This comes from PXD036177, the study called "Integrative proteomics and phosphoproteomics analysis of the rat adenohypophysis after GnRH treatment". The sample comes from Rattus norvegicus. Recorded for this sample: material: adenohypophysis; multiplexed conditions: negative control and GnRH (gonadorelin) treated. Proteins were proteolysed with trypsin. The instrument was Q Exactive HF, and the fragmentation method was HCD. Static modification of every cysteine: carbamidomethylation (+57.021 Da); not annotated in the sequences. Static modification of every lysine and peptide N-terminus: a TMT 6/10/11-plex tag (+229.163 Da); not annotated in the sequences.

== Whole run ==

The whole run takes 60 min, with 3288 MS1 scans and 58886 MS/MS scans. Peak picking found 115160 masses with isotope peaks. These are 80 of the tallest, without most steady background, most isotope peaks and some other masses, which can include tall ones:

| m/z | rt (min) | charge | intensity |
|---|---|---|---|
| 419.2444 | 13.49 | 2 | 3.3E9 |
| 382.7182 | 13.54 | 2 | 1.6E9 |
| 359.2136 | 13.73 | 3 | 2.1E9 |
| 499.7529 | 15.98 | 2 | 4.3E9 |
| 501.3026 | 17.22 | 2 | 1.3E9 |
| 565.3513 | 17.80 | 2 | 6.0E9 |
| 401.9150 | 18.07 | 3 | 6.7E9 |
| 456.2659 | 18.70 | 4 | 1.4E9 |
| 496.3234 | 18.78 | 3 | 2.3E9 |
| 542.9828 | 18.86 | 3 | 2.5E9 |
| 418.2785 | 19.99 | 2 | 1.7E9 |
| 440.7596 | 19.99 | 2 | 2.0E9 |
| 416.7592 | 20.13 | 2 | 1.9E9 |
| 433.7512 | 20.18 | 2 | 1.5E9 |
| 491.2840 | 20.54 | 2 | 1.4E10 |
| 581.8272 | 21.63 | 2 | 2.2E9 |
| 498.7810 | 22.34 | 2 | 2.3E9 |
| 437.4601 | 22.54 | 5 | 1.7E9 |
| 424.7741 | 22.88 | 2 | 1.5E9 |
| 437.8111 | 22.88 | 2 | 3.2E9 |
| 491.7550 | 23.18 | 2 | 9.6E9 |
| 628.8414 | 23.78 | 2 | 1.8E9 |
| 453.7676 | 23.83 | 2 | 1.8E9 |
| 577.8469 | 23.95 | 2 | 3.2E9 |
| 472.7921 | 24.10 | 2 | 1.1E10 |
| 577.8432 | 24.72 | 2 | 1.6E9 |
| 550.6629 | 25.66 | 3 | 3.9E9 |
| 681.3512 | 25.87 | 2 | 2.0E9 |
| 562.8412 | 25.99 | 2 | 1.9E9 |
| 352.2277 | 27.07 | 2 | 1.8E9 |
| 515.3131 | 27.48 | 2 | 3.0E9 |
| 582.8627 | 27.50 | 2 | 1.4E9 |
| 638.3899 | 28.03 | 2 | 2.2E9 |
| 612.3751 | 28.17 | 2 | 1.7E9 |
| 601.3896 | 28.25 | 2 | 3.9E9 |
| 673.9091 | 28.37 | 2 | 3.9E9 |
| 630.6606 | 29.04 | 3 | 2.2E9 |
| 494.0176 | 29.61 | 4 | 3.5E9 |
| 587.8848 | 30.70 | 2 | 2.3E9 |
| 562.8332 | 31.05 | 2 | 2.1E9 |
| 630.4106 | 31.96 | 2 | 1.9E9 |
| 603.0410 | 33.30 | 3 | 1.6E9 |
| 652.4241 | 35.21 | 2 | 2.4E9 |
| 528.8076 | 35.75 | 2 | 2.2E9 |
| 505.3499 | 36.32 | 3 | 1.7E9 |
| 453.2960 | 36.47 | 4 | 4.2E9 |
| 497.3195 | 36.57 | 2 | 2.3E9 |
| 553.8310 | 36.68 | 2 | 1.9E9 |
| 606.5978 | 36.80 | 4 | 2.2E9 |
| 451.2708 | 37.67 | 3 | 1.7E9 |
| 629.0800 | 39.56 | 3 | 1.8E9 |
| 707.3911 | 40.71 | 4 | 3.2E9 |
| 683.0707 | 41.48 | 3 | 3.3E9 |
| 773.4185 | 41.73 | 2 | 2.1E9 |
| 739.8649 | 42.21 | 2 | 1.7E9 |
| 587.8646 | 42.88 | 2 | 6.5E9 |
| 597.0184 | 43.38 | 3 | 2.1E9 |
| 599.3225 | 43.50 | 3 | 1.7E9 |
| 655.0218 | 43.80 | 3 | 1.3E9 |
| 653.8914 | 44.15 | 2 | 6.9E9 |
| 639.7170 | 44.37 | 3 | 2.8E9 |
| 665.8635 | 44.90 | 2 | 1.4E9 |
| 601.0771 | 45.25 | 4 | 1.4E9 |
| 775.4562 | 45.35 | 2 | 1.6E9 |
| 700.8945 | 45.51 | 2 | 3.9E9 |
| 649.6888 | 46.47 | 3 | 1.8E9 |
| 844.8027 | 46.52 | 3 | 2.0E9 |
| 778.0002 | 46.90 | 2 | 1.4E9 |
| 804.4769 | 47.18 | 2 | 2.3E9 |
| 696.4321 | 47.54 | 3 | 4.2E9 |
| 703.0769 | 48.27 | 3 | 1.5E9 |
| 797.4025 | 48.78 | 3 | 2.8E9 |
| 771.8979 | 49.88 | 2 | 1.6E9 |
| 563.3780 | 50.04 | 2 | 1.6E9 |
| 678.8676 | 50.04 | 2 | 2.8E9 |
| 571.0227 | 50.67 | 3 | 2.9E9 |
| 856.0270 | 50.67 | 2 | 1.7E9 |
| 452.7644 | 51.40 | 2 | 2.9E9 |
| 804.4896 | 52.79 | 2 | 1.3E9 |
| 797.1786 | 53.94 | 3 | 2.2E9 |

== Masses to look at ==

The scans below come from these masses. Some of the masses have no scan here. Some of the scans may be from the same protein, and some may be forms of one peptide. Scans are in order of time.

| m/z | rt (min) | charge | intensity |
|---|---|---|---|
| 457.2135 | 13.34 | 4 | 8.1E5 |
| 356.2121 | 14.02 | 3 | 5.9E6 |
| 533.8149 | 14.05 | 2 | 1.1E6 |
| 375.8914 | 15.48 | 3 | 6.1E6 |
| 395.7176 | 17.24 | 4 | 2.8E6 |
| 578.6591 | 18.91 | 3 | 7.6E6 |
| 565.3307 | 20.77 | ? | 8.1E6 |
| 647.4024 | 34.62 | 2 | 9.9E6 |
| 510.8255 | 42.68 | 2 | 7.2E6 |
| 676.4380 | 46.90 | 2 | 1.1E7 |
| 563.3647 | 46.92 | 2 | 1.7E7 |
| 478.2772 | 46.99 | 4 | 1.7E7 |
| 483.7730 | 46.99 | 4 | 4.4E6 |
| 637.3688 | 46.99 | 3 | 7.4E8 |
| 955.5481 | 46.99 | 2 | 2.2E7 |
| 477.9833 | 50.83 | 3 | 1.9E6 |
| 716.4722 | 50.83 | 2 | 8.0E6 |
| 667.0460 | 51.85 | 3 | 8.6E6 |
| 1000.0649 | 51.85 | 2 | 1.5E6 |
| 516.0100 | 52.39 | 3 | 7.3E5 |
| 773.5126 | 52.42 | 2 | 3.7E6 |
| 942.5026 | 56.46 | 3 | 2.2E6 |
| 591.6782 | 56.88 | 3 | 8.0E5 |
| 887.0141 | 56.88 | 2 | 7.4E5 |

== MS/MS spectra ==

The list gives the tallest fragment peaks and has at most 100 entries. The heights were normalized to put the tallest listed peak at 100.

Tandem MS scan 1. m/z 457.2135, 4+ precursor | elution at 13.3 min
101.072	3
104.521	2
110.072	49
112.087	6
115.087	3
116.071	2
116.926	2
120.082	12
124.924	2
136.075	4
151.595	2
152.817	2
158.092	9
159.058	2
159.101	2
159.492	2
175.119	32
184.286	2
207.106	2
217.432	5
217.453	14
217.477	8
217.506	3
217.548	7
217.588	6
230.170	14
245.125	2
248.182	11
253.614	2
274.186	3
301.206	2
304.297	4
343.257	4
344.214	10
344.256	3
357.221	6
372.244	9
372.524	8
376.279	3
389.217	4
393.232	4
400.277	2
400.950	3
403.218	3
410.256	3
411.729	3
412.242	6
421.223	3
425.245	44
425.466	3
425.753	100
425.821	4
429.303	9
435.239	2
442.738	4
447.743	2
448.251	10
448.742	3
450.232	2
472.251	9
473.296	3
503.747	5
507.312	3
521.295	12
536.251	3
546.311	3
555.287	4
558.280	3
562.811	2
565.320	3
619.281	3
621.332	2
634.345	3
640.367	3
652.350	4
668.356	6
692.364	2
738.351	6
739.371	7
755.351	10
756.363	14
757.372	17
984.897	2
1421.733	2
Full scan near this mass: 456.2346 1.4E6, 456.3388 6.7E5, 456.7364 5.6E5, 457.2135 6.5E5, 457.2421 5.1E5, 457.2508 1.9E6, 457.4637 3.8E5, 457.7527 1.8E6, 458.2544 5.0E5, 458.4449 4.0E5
Best candidate: YQFHSNHM[Oxidation]DM[Oxidation]VR
Confidence in the match: 99%
Next best: -
Interpreted peaks: {"175.119": "y(1)", "274.186": "y(2)", "421.223": "y(3)", "536.251": "y(4)", "393.232": "b(1)", "521.295": "b(2)", "668.356": "b(3)", "403.218": "b(4)^2+", "503.747": "b(6)^2+", "158.092": "y(1)-NH3", "472.251": "y(4)-CH4SO", "640.367": "a(3)", "101.072": "Q immonium", "110.072": "H immonium", "112.087": "R-NH3 immonium", "120.082": "F immonium", "136.075": "Y immonium", "230.170": "tag ion"}

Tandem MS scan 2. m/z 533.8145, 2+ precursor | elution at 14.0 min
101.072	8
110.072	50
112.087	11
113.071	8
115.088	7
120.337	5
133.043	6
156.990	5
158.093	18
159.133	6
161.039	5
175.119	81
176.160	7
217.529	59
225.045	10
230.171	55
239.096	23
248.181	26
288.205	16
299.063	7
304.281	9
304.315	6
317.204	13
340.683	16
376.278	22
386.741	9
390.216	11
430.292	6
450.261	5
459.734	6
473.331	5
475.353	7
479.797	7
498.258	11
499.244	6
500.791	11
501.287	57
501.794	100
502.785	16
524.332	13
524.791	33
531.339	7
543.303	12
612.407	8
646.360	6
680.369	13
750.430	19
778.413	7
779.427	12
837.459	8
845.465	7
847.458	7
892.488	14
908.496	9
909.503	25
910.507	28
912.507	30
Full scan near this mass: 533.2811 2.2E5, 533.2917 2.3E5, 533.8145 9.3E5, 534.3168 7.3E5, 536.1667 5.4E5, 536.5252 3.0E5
Best candidate: SPEHVLR
Confidence in the match: 95%
Next best: -
Interpreted peaks: {"175.119": "y(1)", "288.205": "y(2)", "524.332": "y(4)", "750.430": "y(6)", "317.204": "b(1)", "543.303": "b(3)", "340.683": "b(4)^2+", "779.427": "b(5)", "390.216": "b(5)^2+", "158.093": "y(1)-NH3", "110.072": "H immonium", "112.087": "R-NH3 immonium", "230.171": "tag ion"}

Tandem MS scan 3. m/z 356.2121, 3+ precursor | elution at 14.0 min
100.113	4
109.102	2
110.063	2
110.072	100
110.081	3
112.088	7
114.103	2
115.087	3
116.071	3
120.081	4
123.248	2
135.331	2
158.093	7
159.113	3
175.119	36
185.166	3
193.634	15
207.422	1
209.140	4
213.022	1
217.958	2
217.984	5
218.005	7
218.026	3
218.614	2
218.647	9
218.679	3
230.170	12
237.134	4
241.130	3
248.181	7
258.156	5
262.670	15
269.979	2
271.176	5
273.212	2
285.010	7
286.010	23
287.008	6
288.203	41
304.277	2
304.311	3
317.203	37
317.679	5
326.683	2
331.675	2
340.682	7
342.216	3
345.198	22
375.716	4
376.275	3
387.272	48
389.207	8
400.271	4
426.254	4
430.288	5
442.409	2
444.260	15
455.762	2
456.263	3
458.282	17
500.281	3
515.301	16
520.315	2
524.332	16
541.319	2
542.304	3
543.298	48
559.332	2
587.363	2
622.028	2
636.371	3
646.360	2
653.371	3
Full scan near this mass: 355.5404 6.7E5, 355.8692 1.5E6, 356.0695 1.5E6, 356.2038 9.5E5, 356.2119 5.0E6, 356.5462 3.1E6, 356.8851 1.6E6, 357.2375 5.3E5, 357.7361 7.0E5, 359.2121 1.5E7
The same neutral mass as scan 2, in a different charge state and at about the same time. Recurring here: that scan's b(1), b(3), b(4)^2+, y(1), y(2) and y(4).
Best candidate: SPEHVLR
Confidence in the match: 99%
Next best: -
Interpreted peaks: {"175.119": "y(1)", "288.203": "y(2)", "387.272": "y(3)", "524.332": "y(4)", "262.670": "y(4)^2+", "653.371": "y(5)", "375.716": "y(6)^2+", "317.203": "b(1)", "543.298": "b(3)", "340.682": "b(4)^2+", "158.093": "y(1)-NH3", "271.176": "y(2)-NH3", "331.675": "b(4)-H2O^2+", "515.301": "a(3)", "209.140": "int. HV-CO", "237.134": "int. HV", "110.072": "H immonium", "112.088": "R-NH3 immonium", "230.170": "tag ion"}

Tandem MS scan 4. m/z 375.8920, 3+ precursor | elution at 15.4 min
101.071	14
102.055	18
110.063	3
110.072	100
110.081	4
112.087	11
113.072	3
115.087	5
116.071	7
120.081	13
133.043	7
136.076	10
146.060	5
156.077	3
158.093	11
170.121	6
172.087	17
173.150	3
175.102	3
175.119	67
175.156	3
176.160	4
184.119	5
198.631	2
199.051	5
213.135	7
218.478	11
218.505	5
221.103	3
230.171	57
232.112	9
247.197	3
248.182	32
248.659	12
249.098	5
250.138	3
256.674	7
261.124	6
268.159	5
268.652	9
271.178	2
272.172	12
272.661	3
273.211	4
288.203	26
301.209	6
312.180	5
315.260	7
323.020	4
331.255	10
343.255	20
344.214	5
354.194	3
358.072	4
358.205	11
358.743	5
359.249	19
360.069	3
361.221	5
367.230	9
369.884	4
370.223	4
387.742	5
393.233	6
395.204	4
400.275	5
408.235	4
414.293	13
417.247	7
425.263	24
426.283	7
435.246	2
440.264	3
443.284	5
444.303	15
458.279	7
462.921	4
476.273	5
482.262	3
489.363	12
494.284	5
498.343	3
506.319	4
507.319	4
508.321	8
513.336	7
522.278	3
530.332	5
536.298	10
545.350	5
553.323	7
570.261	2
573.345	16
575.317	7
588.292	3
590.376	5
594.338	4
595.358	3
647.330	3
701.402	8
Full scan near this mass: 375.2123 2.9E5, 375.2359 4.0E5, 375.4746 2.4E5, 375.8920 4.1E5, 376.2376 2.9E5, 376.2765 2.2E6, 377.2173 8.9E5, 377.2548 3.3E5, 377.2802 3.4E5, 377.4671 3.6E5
Best candidate: ITEQHLR
Confidence in the match: 50%
Next best: LTEQHLR (confidence 50%)
Leucine and isoleucine cannot be told apart here.
Interpreted peaks (first sequence): {"175.119": "y(1)", "288.203": "y(2)", "425.263": "y(3)", "213.135": "y(3)^2+", "553.323": "y(4)", "343.255": "b(1)", "444.303": "b(2)", "573.345": "b(3)", "701.402": "b(4)", "476.273": "b(6)^2+", "158.093": "y(1)-NH3", "271.178": "y(2)-NH3", "408.235": "y(3)-NH3", "536.298": "y(4)-NH3", "268.652": "y(4)-NH3^2+", "315.260": "a(1)", "545.350": "a(3)", "369.884": "prec-H2O^3+", "101.071": "Q immonium", "102.055": "E immonium", "110.072": "H immonium", "112.087": "R-NH3 immonium", "230.171": "tag ion"}

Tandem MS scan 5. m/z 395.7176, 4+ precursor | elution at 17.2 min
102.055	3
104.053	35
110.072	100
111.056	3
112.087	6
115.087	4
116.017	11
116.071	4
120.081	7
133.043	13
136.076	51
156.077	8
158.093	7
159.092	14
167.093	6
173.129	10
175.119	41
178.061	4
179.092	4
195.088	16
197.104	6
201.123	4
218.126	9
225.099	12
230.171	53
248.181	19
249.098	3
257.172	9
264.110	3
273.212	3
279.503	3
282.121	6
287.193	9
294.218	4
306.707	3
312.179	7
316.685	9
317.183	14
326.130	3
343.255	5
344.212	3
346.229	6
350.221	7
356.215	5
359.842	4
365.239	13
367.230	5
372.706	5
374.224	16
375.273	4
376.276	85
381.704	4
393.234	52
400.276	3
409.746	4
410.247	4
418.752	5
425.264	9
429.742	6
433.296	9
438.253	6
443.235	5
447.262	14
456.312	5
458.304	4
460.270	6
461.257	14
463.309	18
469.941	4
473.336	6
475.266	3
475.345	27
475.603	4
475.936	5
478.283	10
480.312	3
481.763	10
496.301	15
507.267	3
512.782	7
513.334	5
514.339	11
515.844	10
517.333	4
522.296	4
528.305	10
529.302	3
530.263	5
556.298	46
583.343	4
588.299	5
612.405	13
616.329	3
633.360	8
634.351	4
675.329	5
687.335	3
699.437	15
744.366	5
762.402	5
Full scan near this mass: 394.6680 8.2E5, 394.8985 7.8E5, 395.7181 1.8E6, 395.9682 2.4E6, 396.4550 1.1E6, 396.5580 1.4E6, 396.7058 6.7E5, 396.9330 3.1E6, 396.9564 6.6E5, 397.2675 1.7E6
Best candidate: YYMGHSHVK
Confidence in the match: 99%
Next best: -
Interpreted peaks: {"376.276": "y(1)", "475.345": "y(2)", "612.405": "y(3)", "306.707": "y(3)^2+", "699.437": "y(4)", "350.221": "y(4)^2+", "418.752": "y(5)^2+", "279.503": "y(5)^3+", "447.262": "y(6)^2+", "512.782": "y(7)^2+", "393.234": "b(1)", "556.298": "b(2)", "687.335": "b(3)", "744.366": "b(4)", "409.746": "y(5)-H2O^2+", "438.253": "y(6)-H2O^2+", "365.239": "a(1)", "528.305": "a(2)", "167.093": "int. GH-CO", "195.088": "int. GH", "197.104": "int. HS-CO", "225.099": "int. HS", "264.110": "int. GHS-H2O", "282.121": "int. GHS", "326.130": "int. MGH", "104.053": "M immonium", "110.072": "H immonium", "136.076": "Y immonium", "230.171": "tag ion"}

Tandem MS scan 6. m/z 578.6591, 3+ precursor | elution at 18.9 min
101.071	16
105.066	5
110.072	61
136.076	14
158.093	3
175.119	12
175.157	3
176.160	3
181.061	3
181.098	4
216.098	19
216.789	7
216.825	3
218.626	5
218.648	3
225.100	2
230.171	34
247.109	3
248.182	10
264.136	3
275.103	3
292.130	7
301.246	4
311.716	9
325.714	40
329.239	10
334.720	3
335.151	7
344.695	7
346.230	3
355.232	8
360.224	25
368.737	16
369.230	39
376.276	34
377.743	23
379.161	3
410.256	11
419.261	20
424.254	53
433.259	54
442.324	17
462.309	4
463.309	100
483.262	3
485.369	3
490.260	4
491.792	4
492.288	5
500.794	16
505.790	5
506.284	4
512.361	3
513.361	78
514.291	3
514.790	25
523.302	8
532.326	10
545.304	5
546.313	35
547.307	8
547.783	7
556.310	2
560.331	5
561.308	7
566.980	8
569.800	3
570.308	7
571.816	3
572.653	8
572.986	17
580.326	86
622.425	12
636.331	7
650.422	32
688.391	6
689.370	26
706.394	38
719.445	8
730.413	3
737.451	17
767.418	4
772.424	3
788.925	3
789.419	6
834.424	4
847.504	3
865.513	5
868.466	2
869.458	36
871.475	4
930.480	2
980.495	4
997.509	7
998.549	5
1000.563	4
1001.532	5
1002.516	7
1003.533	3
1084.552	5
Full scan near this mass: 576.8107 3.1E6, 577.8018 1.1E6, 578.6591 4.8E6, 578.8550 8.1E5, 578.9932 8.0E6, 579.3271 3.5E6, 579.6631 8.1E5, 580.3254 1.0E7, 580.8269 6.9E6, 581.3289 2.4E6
Best candidate: VIAHSQYQN[Deamidated]SK
Confidence in the match: 98%
Next best: -
Interpreted peaks: {"376.276": "y(1)", "463.309": "y(2)", "706.394": "y(4)", "869.458": "y(5)", "997.509": "y(6)", "1084.552": "y(7)", "329.239": "b(1)", "442.324": "b(2)", "513.361": "b(3)", "650.422": "b(4)", "325.714": "b(4)^2+", "737.451": "b(5)", "369.230": "b(5)^2+", "865.513": "b(6)", "433.259": "b(6)^2+", "514.790": "b(7)^2+", "636.331": "b(9)^2+", "561.308": "y(3)-NH3", "689.370": "y(4)-NH3", "344.695": "y(4)-H2O^2+", "980.495": "y(6)-NH3", "490.260": "y(6)-H2O^2+", "719.445": "b(5)-H2O", "360.224": "b(5)-H2O^2+", "847.504": "b(6)-H2O", "424.254": "b(6)-H2O^2+", "505.790": "b(7)-H2O^2+", "570.308": "b(8)-NH3^2+", "301.246": "a(1)", "485.369": "a(3)", "622.425": "a(4)", "572.653": "prec-H2O^3+", "572.986": "prec-NH3^3+", "216.098": "int. SQ", "225.100": "int. HS", "264.136": "int. QY-CO", "292.130": "int. QY", "379.161": "int. SQY", "101.071": "Q immonium", "110.072": "H immonium", "136.076": "Y immonium", "230.171": "tag ion"}

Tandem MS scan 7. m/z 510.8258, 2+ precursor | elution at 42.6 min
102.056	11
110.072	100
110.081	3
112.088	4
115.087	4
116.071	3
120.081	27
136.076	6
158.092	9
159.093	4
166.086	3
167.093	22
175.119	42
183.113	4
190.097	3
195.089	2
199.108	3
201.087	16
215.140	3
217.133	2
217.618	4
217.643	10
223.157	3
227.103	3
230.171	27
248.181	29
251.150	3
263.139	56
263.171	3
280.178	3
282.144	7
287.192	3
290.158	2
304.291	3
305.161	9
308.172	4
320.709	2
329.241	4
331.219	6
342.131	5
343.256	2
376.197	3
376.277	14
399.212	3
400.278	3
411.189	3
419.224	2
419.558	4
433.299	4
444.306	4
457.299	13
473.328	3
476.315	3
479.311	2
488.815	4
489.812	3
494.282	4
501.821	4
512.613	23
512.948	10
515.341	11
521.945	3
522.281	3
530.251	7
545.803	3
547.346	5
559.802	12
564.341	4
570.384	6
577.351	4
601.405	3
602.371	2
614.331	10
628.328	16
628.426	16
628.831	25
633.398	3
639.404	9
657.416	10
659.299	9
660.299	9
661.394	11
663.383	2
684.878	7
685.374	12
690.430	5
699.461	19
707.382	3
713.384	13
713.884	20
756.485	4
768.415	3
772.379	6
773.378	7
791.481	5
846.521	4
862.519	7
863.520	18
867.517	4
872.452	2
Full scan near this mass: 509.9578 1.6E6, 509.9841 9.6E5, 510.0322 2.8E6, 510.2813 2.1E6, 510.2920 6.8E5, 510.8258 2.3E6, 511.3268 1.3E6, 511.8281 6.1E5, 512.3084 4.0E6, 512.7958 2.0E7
Best candidate: TLALAFR
Confidence in the match: 98%
Next best: -
Interpreted peaks: {"175.119": "y(1)", "577.351": "y(5)", "690.430": "y(6)", "331.219": "b(1)", "444.306": "b(2)", "515.341": "b(3)", "628.426": "b(4)", "699.461": "b(5)", "846.521": "b(6)", "158.092": "y(1)-NH3", "305.161": "y(2)-NH3", "376.197": "y(3)-NH3", "501.821": "prec-H2O^2+", "112.088": "R-NH3 immonium", "120.081": "F immonium", "230.171": "tag ion"}

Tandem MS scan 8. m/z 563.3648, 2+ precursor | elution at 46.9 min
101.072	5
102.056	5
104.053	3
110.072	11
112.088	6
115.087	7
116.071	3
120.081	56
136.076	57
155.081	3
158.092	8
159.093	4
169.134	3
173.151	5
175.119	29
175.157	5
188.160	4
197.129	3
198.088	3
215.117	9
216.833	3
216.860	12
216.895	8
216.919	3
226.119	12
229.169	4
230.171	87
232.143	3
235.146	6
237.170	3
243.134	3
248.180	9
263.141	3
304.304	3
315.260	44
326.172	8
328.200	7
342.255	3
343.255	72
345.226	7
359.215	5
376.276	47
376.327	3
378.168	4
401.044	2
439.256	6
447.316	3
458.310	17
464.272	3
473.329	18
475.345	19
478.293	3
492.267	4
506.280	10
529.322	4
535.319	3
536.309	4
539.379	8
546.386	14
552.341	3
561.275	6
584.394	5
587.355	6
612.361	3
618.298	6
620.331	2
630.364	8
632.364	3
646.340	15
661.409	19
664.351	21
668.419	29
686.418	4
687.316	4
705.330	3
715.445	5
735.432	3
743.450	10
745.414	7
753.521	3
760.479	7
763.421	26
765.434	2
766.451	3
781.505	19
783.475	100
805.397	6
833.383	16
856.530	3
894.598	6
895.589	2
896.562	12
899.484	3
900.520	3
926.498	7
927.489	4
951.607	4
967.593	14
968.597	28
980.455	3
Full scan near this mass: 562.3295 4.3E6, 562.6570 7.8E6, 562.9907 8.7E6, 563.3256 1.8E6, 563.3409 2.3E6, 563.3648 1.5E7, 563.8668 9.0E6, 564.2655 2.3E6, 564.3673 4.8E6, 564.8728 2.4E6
Best candidate: LPVEILGR
Confidence in the match: 99%
Next best: -
Interpreted peaks: {"175.119": "y(1)", "232.143": "y(2)", "345.226": "y(3)", "458.310": "y(4)", "587.355": "y(5)", "686.418": "y(6)", "783.475": "y(7)", "343.255": "b(1)", "539.379": "b(3)", "668.419": "b(4)", "781.505": "b(5)", "894.598": "b(6)", "951.607": "b(7)", "158.092": "y(1)-NH3", "215.117": "y(2)-NH3", "328.200": "y(3)-NH3", "766.451": "y(7)-NH3", "315.260": "a(1)", "326.172": "int. PVE", "439.256": "int. PVEI", "552.341": "int. PVEIL", "102.056": "E immonium", "112.088": "R-NH3 immonium", "230.171": "tag ion"}

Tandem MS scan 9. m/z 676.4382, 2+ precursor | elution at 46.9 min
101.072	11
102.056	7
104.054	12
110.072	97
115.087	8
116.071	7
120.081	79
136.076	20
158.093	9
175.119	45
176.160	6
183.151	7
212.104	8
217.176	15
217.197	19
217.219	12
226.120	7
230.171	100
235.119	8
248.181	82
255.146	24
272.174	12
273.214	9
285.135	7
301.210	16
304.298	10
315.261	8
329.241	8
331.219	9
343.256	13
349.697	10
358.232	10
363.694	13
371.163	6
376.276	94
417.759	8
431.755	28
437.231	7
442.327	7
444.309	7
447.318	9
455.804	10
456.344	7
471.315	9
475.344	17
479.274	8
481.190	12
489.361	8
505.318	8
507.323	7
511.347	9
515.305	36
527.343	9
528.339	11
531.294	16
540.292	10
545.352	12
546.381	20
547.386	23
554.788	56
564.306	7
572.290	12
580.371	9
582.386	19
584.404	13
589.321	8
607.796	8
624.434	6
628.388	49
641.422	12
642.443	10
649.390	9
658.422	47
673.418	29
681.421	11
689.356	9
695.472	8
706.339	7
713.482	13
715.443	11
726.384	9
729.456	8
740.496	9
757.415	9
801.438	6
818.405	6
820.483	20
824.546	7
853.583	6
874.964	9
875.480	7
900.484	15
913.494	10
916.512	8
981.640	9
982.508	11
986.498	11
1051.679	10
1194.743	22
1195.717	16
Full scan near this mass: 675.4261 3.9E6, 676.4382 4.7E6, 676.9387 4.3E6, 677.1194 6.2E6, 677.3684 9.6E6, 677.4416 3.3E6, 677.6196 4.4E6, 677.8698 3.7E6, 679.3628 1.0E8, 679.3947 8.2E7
Best candidate: ANLIVLGAVPR
Confidence in the match: 90%
Next best: -
Interpreted peaks: {"175.119": "y(1)", "272.174": "y(2)", "824.546": "y(8)", "1051.679": "y(10)", "301.210": "b(1)", "528.339": "b(3)", "641.422": "b(4)", "740.496": "b(5)", "853.583": "b(6)", "981.640": "b(8)", "158.093": "y(1)-NH3", "255.146": "y(2)-NH3", "273.214": "a(1)", "230.171": "tag ion"}

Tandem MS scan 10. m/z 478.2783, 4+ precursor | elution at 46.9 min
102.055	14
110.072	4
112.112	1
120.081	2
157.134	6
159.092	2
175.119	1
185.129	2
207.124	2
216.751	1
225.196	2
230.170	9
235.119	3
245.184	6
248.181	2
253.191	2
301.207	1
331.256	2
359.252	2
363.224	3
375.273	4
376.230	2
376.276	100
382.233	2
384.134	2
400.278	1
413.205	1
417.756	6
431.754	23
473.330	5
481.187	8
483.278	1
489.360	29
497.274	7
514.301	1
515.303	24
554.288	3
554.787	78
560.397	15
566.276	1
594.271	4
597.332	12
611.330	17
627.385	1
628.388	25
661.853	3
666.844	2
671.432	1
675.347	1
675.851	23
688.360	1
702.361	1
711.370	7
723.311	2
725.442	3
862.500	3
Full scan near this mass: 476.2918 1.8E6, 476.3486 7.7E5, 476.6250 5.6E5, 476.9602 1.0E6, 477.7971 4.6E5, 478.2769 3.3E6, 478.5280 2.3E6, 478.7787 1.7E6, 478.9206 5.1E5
Best candidate: AVDIPHMDIEALK
Confidence in the match: 99%
Next best: -
Interpreted peaks: {"376.276": "y(1)", "489.360": "y(2)", "245.184": "y(2)^2+", "560.397": "y(3)", "301.207": "b(1)", "400.278": "b(2)", "515.303": "b(3)", "628.388": "b(4)", "725.442": "b(5)", "862.500": "b(6)", "431.754": "b(6)^2+", "497.274": "b(7)^2+", "554.787": "b(8)^2+", "611.330": "b(9)^2+", "675.851": "b(10)^2+", "711.370": "b(11)^2+", "359.252": "y(1)-NH3", "671.432": "y(4)-H2O", "666.844": "b(10)-H2O^2+", "702.361": "b(11)-H2O^2+", "157.134": "int. AL-CO", "185.129": "int. AL", "207.124": "int. PH-CO", "235.119": "int. PH", "384.134": "int. HMD", "481.187": "int. PHMD", "594.271": "int. PHMDI", "723.311": "int. PHMDIE", "102.055": "E immonium", "110.072": "H immonium", "230.170": "tag ion"}

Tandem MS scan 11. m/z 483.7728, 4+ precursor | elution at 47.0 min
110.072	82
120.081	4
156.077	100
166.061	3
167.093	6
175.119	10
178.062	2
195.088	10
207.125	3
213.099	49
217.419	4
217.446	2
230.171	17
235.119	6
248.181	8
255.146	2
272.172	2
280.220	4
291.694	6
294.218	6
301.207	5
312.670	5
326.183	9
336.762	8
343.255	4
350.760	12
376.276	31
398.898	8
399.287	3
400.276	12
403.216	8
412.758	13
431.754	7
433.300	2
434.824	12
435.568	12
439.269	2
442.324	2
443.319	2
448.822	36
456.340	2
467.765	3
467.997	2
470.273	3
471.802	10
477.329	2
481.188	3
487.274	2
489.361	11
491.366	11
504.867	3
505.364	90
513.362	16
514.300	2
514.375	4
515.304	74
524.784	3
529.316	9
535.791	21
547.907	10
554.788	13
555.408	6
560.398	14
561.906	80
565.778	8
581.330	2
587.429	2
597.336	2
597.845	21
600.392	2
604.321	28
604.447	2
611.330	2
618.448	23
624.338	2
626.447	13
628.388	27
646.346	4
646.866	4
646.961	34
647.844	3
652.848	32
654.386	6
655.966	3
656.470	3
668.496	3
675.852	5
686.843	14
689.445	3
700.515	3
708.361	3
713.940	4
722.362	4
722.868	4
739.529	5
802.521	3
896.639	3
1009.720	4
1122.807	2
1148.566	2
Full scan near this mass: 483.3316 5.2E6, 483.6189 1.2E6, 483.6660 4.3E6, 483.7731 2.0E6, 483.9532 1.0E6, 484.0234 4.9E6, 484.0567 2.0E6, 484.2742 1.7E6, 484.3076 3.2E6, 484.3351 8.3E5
Compared with scan 10, the neutral mass is about 21.98 Da heavier. The peaks in common include scan 10's b(3), b(4), b(6)^2+, b(8)^2+, b(9)^2+, y(1), y(2) and y(3). Shifted by that mass, divided by the ion's charge: scan 10's b(10)^2+ to 686.843, b(11)^2+ to 722.362.
Best candidate: AVDIPHMDIEALK + a sodium ion in place of a proton (+21.982 Da) (site open)
Confidence in the match: 90%
Next best: -
Interpreted peaks: {"376.276": "y(1)", "489.361": "y(2)", "560.398": "y(3)", "412.758": "y(5)^2+", "470.273": "y(6)^2+", "535.791": "y(7)^2+", "604.321": "y(8)^2+", "403.216": "y(8)^3+", "652.848": "y(9)^2+", "435.568": "y(9)^3+", "301.207": "b(1)", "400.276": "b(2)", "515.304": "b(3)", "628.388": "b(4)", "431.754": "b(6)^2+", "554.788": "b(8)^2+", "611.330": "b(9)^2+", "686.843": "b(10)^2+", "722.362": "b(11)^2+", "600.392": "a(4)", "481.188": "int. PHMD", "110.072": "H immonium", "230.171": "tag ion", "722.868": "b(11)^2+ isotope"}

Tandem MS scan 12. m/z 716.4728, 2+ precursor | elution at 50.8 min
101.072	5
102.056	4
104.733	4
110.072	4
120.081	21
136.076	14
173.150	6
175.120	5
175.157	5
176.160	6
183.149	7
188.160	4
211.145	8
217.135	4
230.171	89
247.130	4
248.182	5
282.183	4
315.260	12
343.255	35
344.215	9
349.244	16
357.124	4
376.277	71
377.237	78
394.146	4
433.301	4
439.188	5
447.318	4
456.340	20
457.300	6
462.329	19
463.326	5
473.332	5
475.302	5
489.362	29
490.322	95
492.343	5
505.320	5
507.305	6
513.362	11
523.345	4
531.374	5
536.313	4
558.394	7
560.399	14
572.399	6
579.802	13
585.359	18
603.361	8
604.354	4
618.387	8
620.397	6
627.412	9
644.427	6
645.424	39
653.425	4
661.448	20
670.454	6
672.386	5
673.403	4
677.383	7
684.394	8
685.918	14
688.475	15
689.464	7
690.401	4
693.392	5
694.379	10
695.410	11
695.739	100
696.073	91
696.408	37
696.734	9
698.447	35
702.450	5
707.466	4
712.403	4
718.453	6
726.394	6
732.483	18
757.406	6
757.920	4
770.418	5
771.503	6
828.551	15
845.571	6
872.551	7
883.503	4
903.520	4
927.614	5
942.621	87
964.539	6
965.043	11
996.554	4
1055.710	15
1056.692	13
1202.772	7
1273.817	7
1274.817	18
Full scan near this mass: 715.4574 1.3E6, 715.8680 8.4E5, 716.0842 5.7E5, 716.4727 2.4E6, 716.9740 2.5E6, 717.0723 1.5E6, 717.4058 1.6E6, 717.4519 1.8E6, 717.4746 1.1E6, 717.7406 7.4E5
Best candidate: FLPLATALK
Confidence in the match: 99%
Next best: -
Interpreted peaks: {"376.277": "y(1)", "489.362": "y(2)", "560.399": "y(3)", "661.448": "y(4)", "732.483": "y(5)", "845.571": "y(6)", "942.621": "y(7)", "1055.710": "y(8)", "377.237": "b(1)", "490.322": "b(2)", "771.503": "b(5)", "872.551": "b(6)", "644.427": "y(4)-NH3", "828.551": "y(6)-NH3", "349.244": "a(1)", "462.329": "a(2)", "707.466": "prec-H2O^2+", "282.183": "int. PLA", "120.081": "F immonium", "230.171": "tag ion"}

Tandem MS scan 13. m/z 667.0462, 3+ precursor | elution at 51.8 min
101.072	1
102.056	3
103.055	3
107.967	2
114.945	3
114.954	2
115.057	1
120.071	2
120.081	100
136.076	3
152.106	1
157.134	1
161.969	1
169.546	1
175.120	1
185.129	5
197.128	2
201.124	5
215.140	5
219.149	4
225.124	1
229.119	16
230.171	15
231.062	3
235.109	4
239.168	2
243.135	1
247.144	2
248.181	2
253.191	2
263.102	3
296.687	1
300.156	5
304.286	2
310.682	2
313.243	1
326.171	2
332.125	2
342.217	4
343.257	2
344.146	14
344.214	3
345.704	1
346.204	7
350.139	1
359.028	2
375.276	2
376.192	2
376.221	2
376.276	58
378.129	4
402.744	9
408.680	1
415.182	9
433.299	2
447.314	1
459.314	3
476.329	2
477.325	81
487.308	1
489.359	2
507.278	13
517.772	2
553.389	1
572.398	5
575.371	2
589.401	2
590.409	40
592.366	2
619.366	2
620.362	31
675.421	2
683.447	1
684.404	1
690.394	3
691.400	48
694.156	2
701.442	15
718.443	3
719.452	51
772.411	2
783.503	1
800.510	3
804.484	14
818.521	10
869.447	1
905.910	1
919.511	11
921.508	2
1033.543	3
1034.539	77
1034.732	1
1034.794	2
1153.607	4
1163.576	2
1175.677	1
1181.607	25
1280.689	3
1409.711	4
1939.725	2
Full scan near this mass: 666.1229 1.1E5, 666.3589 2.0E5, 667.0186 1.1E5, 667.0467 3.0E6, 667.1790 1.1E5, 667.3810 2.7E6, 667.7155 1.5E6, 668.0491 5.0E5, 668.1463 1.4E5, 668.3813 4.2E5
Best candidate: NYIALDDFVELTK
Confidence in the match: 99%
Next best: -
Interpreted peaks: {"376.276": "y(1)", "477.325": "y(2)", "239.168": "y(2)^2+", "590.409": "y(3)", "719.452": "y(4)", "818.521": "y(5)", "344.214": "b(1)", "507.278": "b(2)", "620.362": "b(3)", "691.400": "b(4)", "804.484": "b(5)", "919.511": "b(6)", "1034.539": "b(7)", "1181.607": "b(8)", "1409.711": "b(10)", "459.314": "y(2)-H2O", "572.398": "y(3)-H2O", "701.442": "y(4)-H2O", "800.510": "y(5)-H2O", "592.366": "a(3)", "1153.607": "a(8)", "157.134": "int. IA-CO", "185.129": "int. IA", "197.128": "int. LT-H2O", "201.124": "int. LD-CO", "215.140": "int. LT", "219.149": "int. FV-CO", "225.124": "int. EL-H2O", "229.119": "int. LD", "231.062": "int. DD", "235.109": "int. DF-CO", "243.135": "int. EL", "247.144": "int. FV", "263.102": "int. DF", "300.156": "int. ALD", "344.146": "int. LDD", "378.129": "int. DDF", "415.182": "int. ALDD", "102.056": "E immonium", "120.081": "F immonium", "136.076": "Y immonium", "230.171": "tag ion"}

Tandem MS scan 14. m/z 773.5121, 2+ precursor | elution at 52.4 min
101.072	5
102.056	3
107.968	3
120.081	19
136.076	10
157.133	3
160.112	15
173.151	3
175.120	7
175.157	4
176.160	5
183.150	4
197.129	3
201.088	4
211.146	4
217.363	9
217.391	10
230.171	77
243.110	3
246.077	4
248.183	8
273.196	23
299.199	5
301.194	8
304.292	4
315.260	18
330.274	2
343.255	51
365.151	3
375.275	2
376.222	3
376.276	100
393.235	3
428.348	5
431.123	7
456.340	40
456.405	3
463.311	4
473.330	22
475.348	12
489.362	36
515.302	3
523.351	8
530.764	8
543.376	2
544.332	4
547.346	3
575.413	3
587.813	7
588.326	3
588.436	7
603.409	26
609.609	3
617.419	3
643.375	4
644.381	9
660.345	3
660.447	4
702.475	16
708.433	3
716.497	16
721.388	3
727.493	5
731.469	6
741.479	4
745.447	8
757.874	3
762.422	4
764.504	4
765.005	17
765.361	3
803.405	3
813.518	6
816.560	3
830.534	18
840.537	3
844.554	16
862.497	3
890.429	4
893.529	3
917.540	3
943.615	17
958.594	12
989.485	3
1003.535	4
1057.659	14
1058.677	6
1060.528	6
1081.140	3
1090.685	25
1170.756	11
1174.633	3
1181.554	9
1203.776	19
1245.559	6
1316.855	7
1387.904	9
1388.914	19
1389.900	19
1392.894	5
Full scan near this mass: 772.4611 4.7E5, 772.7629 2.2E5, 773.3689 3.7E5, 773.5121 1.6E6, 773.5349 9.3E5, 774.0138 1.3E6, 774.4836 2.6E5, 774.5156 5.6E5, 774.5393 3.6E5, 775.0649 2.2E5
Best candidate: LIFLQNVIK
Confidence in the match: 99%
Next best: -
Interpreted peaks: {"376.276": "y(1)", "489.362": "y(2)", "588.436": "y(3)", "702.475": "y(4)", "830.534": "y(5)", "943.615": "y(6)", "1090.685": "y(7)", "1203.776": "y(8)", "343.255": "b(1)", "456.340": "b(2)", "603.409": "b(3)", "716.497": "b(4)", "844.554": "b(5)", "958.594": "b(6)", "1057.659": "b(7)", "1170.756": "b(8)", "813.518": "y(5)-NH3", "315.260": "a(1)", "428.348": "a(2)", "575.413": "a(3)", "816.560": "a(5)", "764.504": "prec-H2O^2+", "765.005": "prec-NH3^2+", "243.110": "int. QN", "101.072": "Q immonium", "120.081": "F immonium", "230.171": "tag ion"}

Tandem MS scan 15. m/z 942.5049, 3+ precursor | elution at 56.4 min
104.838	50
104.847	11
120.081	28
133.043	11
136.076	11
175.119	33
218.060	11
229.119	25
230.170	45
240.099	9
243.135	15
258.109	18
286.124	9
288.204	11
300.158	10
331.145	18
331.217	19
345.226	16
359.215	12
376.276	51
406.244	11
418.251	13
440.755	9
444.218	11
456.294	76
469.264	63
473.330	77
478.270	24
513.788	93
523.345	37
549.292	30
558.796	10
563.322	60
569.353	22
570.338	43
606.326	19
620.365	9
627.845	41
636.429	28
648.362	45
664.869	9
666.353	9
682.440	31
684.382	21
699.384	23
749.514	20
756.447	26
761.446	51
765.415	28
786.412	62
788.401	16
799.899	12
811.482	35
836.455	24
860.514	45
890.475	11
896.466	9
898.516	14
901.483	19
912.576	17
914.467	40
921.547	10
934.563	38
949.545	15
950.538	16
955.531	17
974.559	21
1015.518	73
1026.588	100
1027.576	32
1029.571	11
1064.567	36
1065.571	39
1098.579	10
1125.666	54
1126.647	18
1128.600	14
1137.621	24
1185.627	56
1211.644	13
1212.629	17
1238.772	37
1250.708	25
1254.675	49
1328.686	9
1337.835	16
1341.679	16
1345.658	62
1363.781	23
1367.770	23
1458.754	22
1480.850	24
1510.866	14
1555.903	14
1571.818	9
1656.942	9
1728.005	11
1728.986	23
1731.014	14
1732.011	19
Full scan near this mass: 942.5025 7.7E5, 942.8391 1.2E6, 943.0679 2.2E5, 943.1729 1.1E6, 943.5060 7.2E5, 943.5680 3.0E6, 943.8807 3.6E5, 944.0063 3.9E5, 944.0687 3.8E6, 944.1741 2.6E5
Best candidate: EPILESGAVELLCGLTQSENPALR
Confidence in the match: 99%
Next best: -
Interpreted peaks: {"175.119": "y(1)", "288.204": "y(2)", "456.294": "y(4)", "570.338": "y(5)", "699.384": "y(6)", "786.412": "y(7)", "914.467": "y(8)", "1015.518": "y(9)", "1128.600": "y(10)", "1185.627": "y(11)", "1345.658": "y(12)", "1458.754": "y(13)", "1571.818": "y(14)", "359.215": "b(1)", "569.353": "b(3)", "682.440": "b(4)", "811.482": "b(5)", "898.516": "b(6)", "955.531": "b(7)", "1254.675": "b(10)", "1367.770": "b(11)", "1480.850": "b(12)", "896.466": "y(8)-H2O", "331.217": "a(1)", "300.158": "int. AVE", "331.145": "int. LCG", "133.043": "C(cam) immonium", "230.170": "tag ion"}

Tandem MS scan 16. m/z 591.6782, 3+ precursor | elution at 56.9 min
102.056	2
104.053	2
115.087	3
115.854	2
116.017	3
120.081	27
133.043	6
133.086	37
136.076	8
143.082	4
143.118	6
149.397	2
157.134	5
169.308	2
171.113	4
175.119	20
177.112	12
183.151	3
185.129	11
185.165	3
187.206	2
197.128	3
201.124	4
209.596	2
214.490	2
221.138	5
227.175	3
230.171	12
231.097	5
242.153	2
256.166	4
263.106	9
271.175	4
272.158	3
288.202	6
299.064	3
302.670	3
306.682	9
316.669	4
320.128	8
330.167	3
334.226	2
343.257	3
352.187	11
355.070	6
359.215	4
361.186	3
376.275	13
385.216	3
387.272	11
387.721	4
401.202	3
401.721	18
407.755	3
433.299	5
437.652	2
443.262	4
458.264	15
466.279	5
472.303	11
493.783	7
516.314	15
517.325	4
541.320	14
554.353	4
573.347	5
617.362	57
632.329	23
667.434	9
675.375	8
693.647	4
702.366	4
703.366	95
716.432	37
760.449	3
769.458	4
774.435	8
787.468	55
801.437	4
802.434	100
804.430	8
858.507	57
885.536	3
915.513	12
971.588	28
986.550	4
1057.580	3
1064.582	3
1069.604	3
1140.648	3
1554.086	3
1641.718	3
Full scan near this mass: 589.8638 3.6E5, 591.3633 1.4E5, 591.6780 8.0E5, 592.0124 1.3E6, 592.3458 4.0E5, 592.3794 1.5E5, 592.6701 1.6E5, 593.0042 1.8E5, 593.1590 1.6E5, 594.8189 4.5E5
Best candidate: EICAVLAAVTEVIR
Confidence in the match: 99%
Next best: -
Interpreted peaks: {"175.119": "y(1)", "288.202": "y(2)", "387.272": "y(3)", "516.314": "y(4)", "617.362": "y(5)", "716.432": "y(6)", "787.468": "y(7)", "858.507": "y(8)", "971.588": "y(9)", "359.215": "b(1)", "472.303": "b(2)", "632.329": "b(3)", "703.366": "b(4)", "802.434": "b(5)", "915.513": "b(6)", "986.550": "b(7)", "271.175": "y(2)-NH3", "769.458": "y(7)-H2O", "675.375": "a(4)", "774.435": "a(5)", "115.087": "int. AA-CO", "143.082": "int. AA", "143.118": "int. AV-CO", "157.134": "int. LA-CO", "171.113": "int. AV", "185.129": "int. LA", "201.124": "int. VT", "231.097": "int. TE", "256.166": "int. LAA", "330.167": "int. VTE", "401.202": "int. AVTE", "102.056": "E immonium", "133.043": "C(cam) immonium", "230.171": "tag ion"}

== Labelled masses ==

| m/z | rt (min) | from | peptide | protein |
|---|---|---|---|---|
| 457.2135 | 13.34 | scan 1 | YQFHSNHM[Oxidation]DM[Oxidation]VR | Mthfs |
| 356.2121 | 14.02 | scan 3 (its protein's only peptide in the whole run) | SPEHVLR | Surf2 (rests on one peptide) |
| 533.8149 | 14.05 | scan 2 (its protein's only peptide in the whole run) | SPEHVLR | Surf2 (rests on one peptide) |
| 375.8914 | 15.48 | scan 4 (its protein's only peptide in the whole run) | ITEQHLR (I or L uncertain) | Fras1 (rests on one peptide) |
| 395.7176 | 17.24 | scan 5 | YYMGHSHVK | Armc8 |
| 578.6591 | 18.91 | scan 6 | VIAHSQYQN[Deamidated]SK | Mthfs |
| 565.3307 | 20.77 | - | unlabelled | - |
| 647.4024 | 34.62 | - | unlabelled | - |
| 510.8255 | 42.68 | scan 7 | TLALAFR | Mthfs |
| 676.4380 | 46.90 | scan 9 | ANLIVLGAVPR | Armc8 |
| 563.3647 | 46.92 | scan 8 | LPVEILGR | Eps15 |
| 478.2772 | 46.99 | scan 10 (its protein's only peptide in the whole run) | AVDIPHMDIEALK | Rpl10a (rests on one peptide) |
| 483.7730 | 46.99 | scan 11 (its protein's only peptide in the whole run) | AVDIPHMDIEALK with a sodium ion in place of a proton (+21.982 Da) (unlocalised) | Rpl10a (rests on one peptide) |
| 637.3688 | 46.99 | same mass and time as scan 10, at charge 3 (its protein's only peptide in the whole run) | AVDIPHMDIEALK | Rpl10a (rests on one peptide) |
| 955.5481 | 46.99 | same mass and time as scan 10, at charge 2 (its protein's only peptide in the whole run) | AVDIPHMDIEALK | Rpl10a (rests on one peptide) |
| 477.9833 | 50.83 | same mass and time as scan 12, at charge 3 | FLPLATALK | Rrp12 |
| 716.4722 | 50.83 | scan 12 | FLPLATALK | Rrp12 |
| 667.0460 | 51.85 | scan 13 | NYIALDDFVELTK | Wfs1 |
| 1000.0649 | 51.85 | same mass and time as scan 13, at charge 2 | NYIALDDFVELTK | Wfs1 |
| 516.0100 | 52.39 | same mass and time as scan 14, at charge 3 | LIFLQNVIK | Ints6 |
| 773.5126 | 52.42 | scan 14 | LIFLQNVIK | Ints6 |
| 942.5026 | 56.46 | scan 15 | EPILESGAVELLCGLTQSENPALR | Armc8 |
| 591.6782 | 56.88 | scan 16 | EICAVLAAVTEVIR | Rrp12 |
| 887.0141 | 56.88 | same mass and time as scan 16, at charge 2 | EICAVLAAVTEVIR | Rrp12 |

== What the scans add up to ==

- Scans 1, 6 and 7: 3 peptides of 5-formyltetrahydrofolate cyclo-ligase (Mthfs, A0ABK0LXC0). These scans cover residues 40-50, 83-94 and 170-176 of its 271 residues.
- Scans 5, 9 and 15: 3 peptides of Armadillo repeat-containing protein 8 (Armc8, F1M943). These scans cover residues 55-65, 462-485 and 605-613 of its 673 residues.
- Scans 12 and 16: 2 peptides of Ribosomal RNA processing 12 (Rrp12, M0R3M8). These scans cover residues 123-136 and 590-598 of its 1295 residues.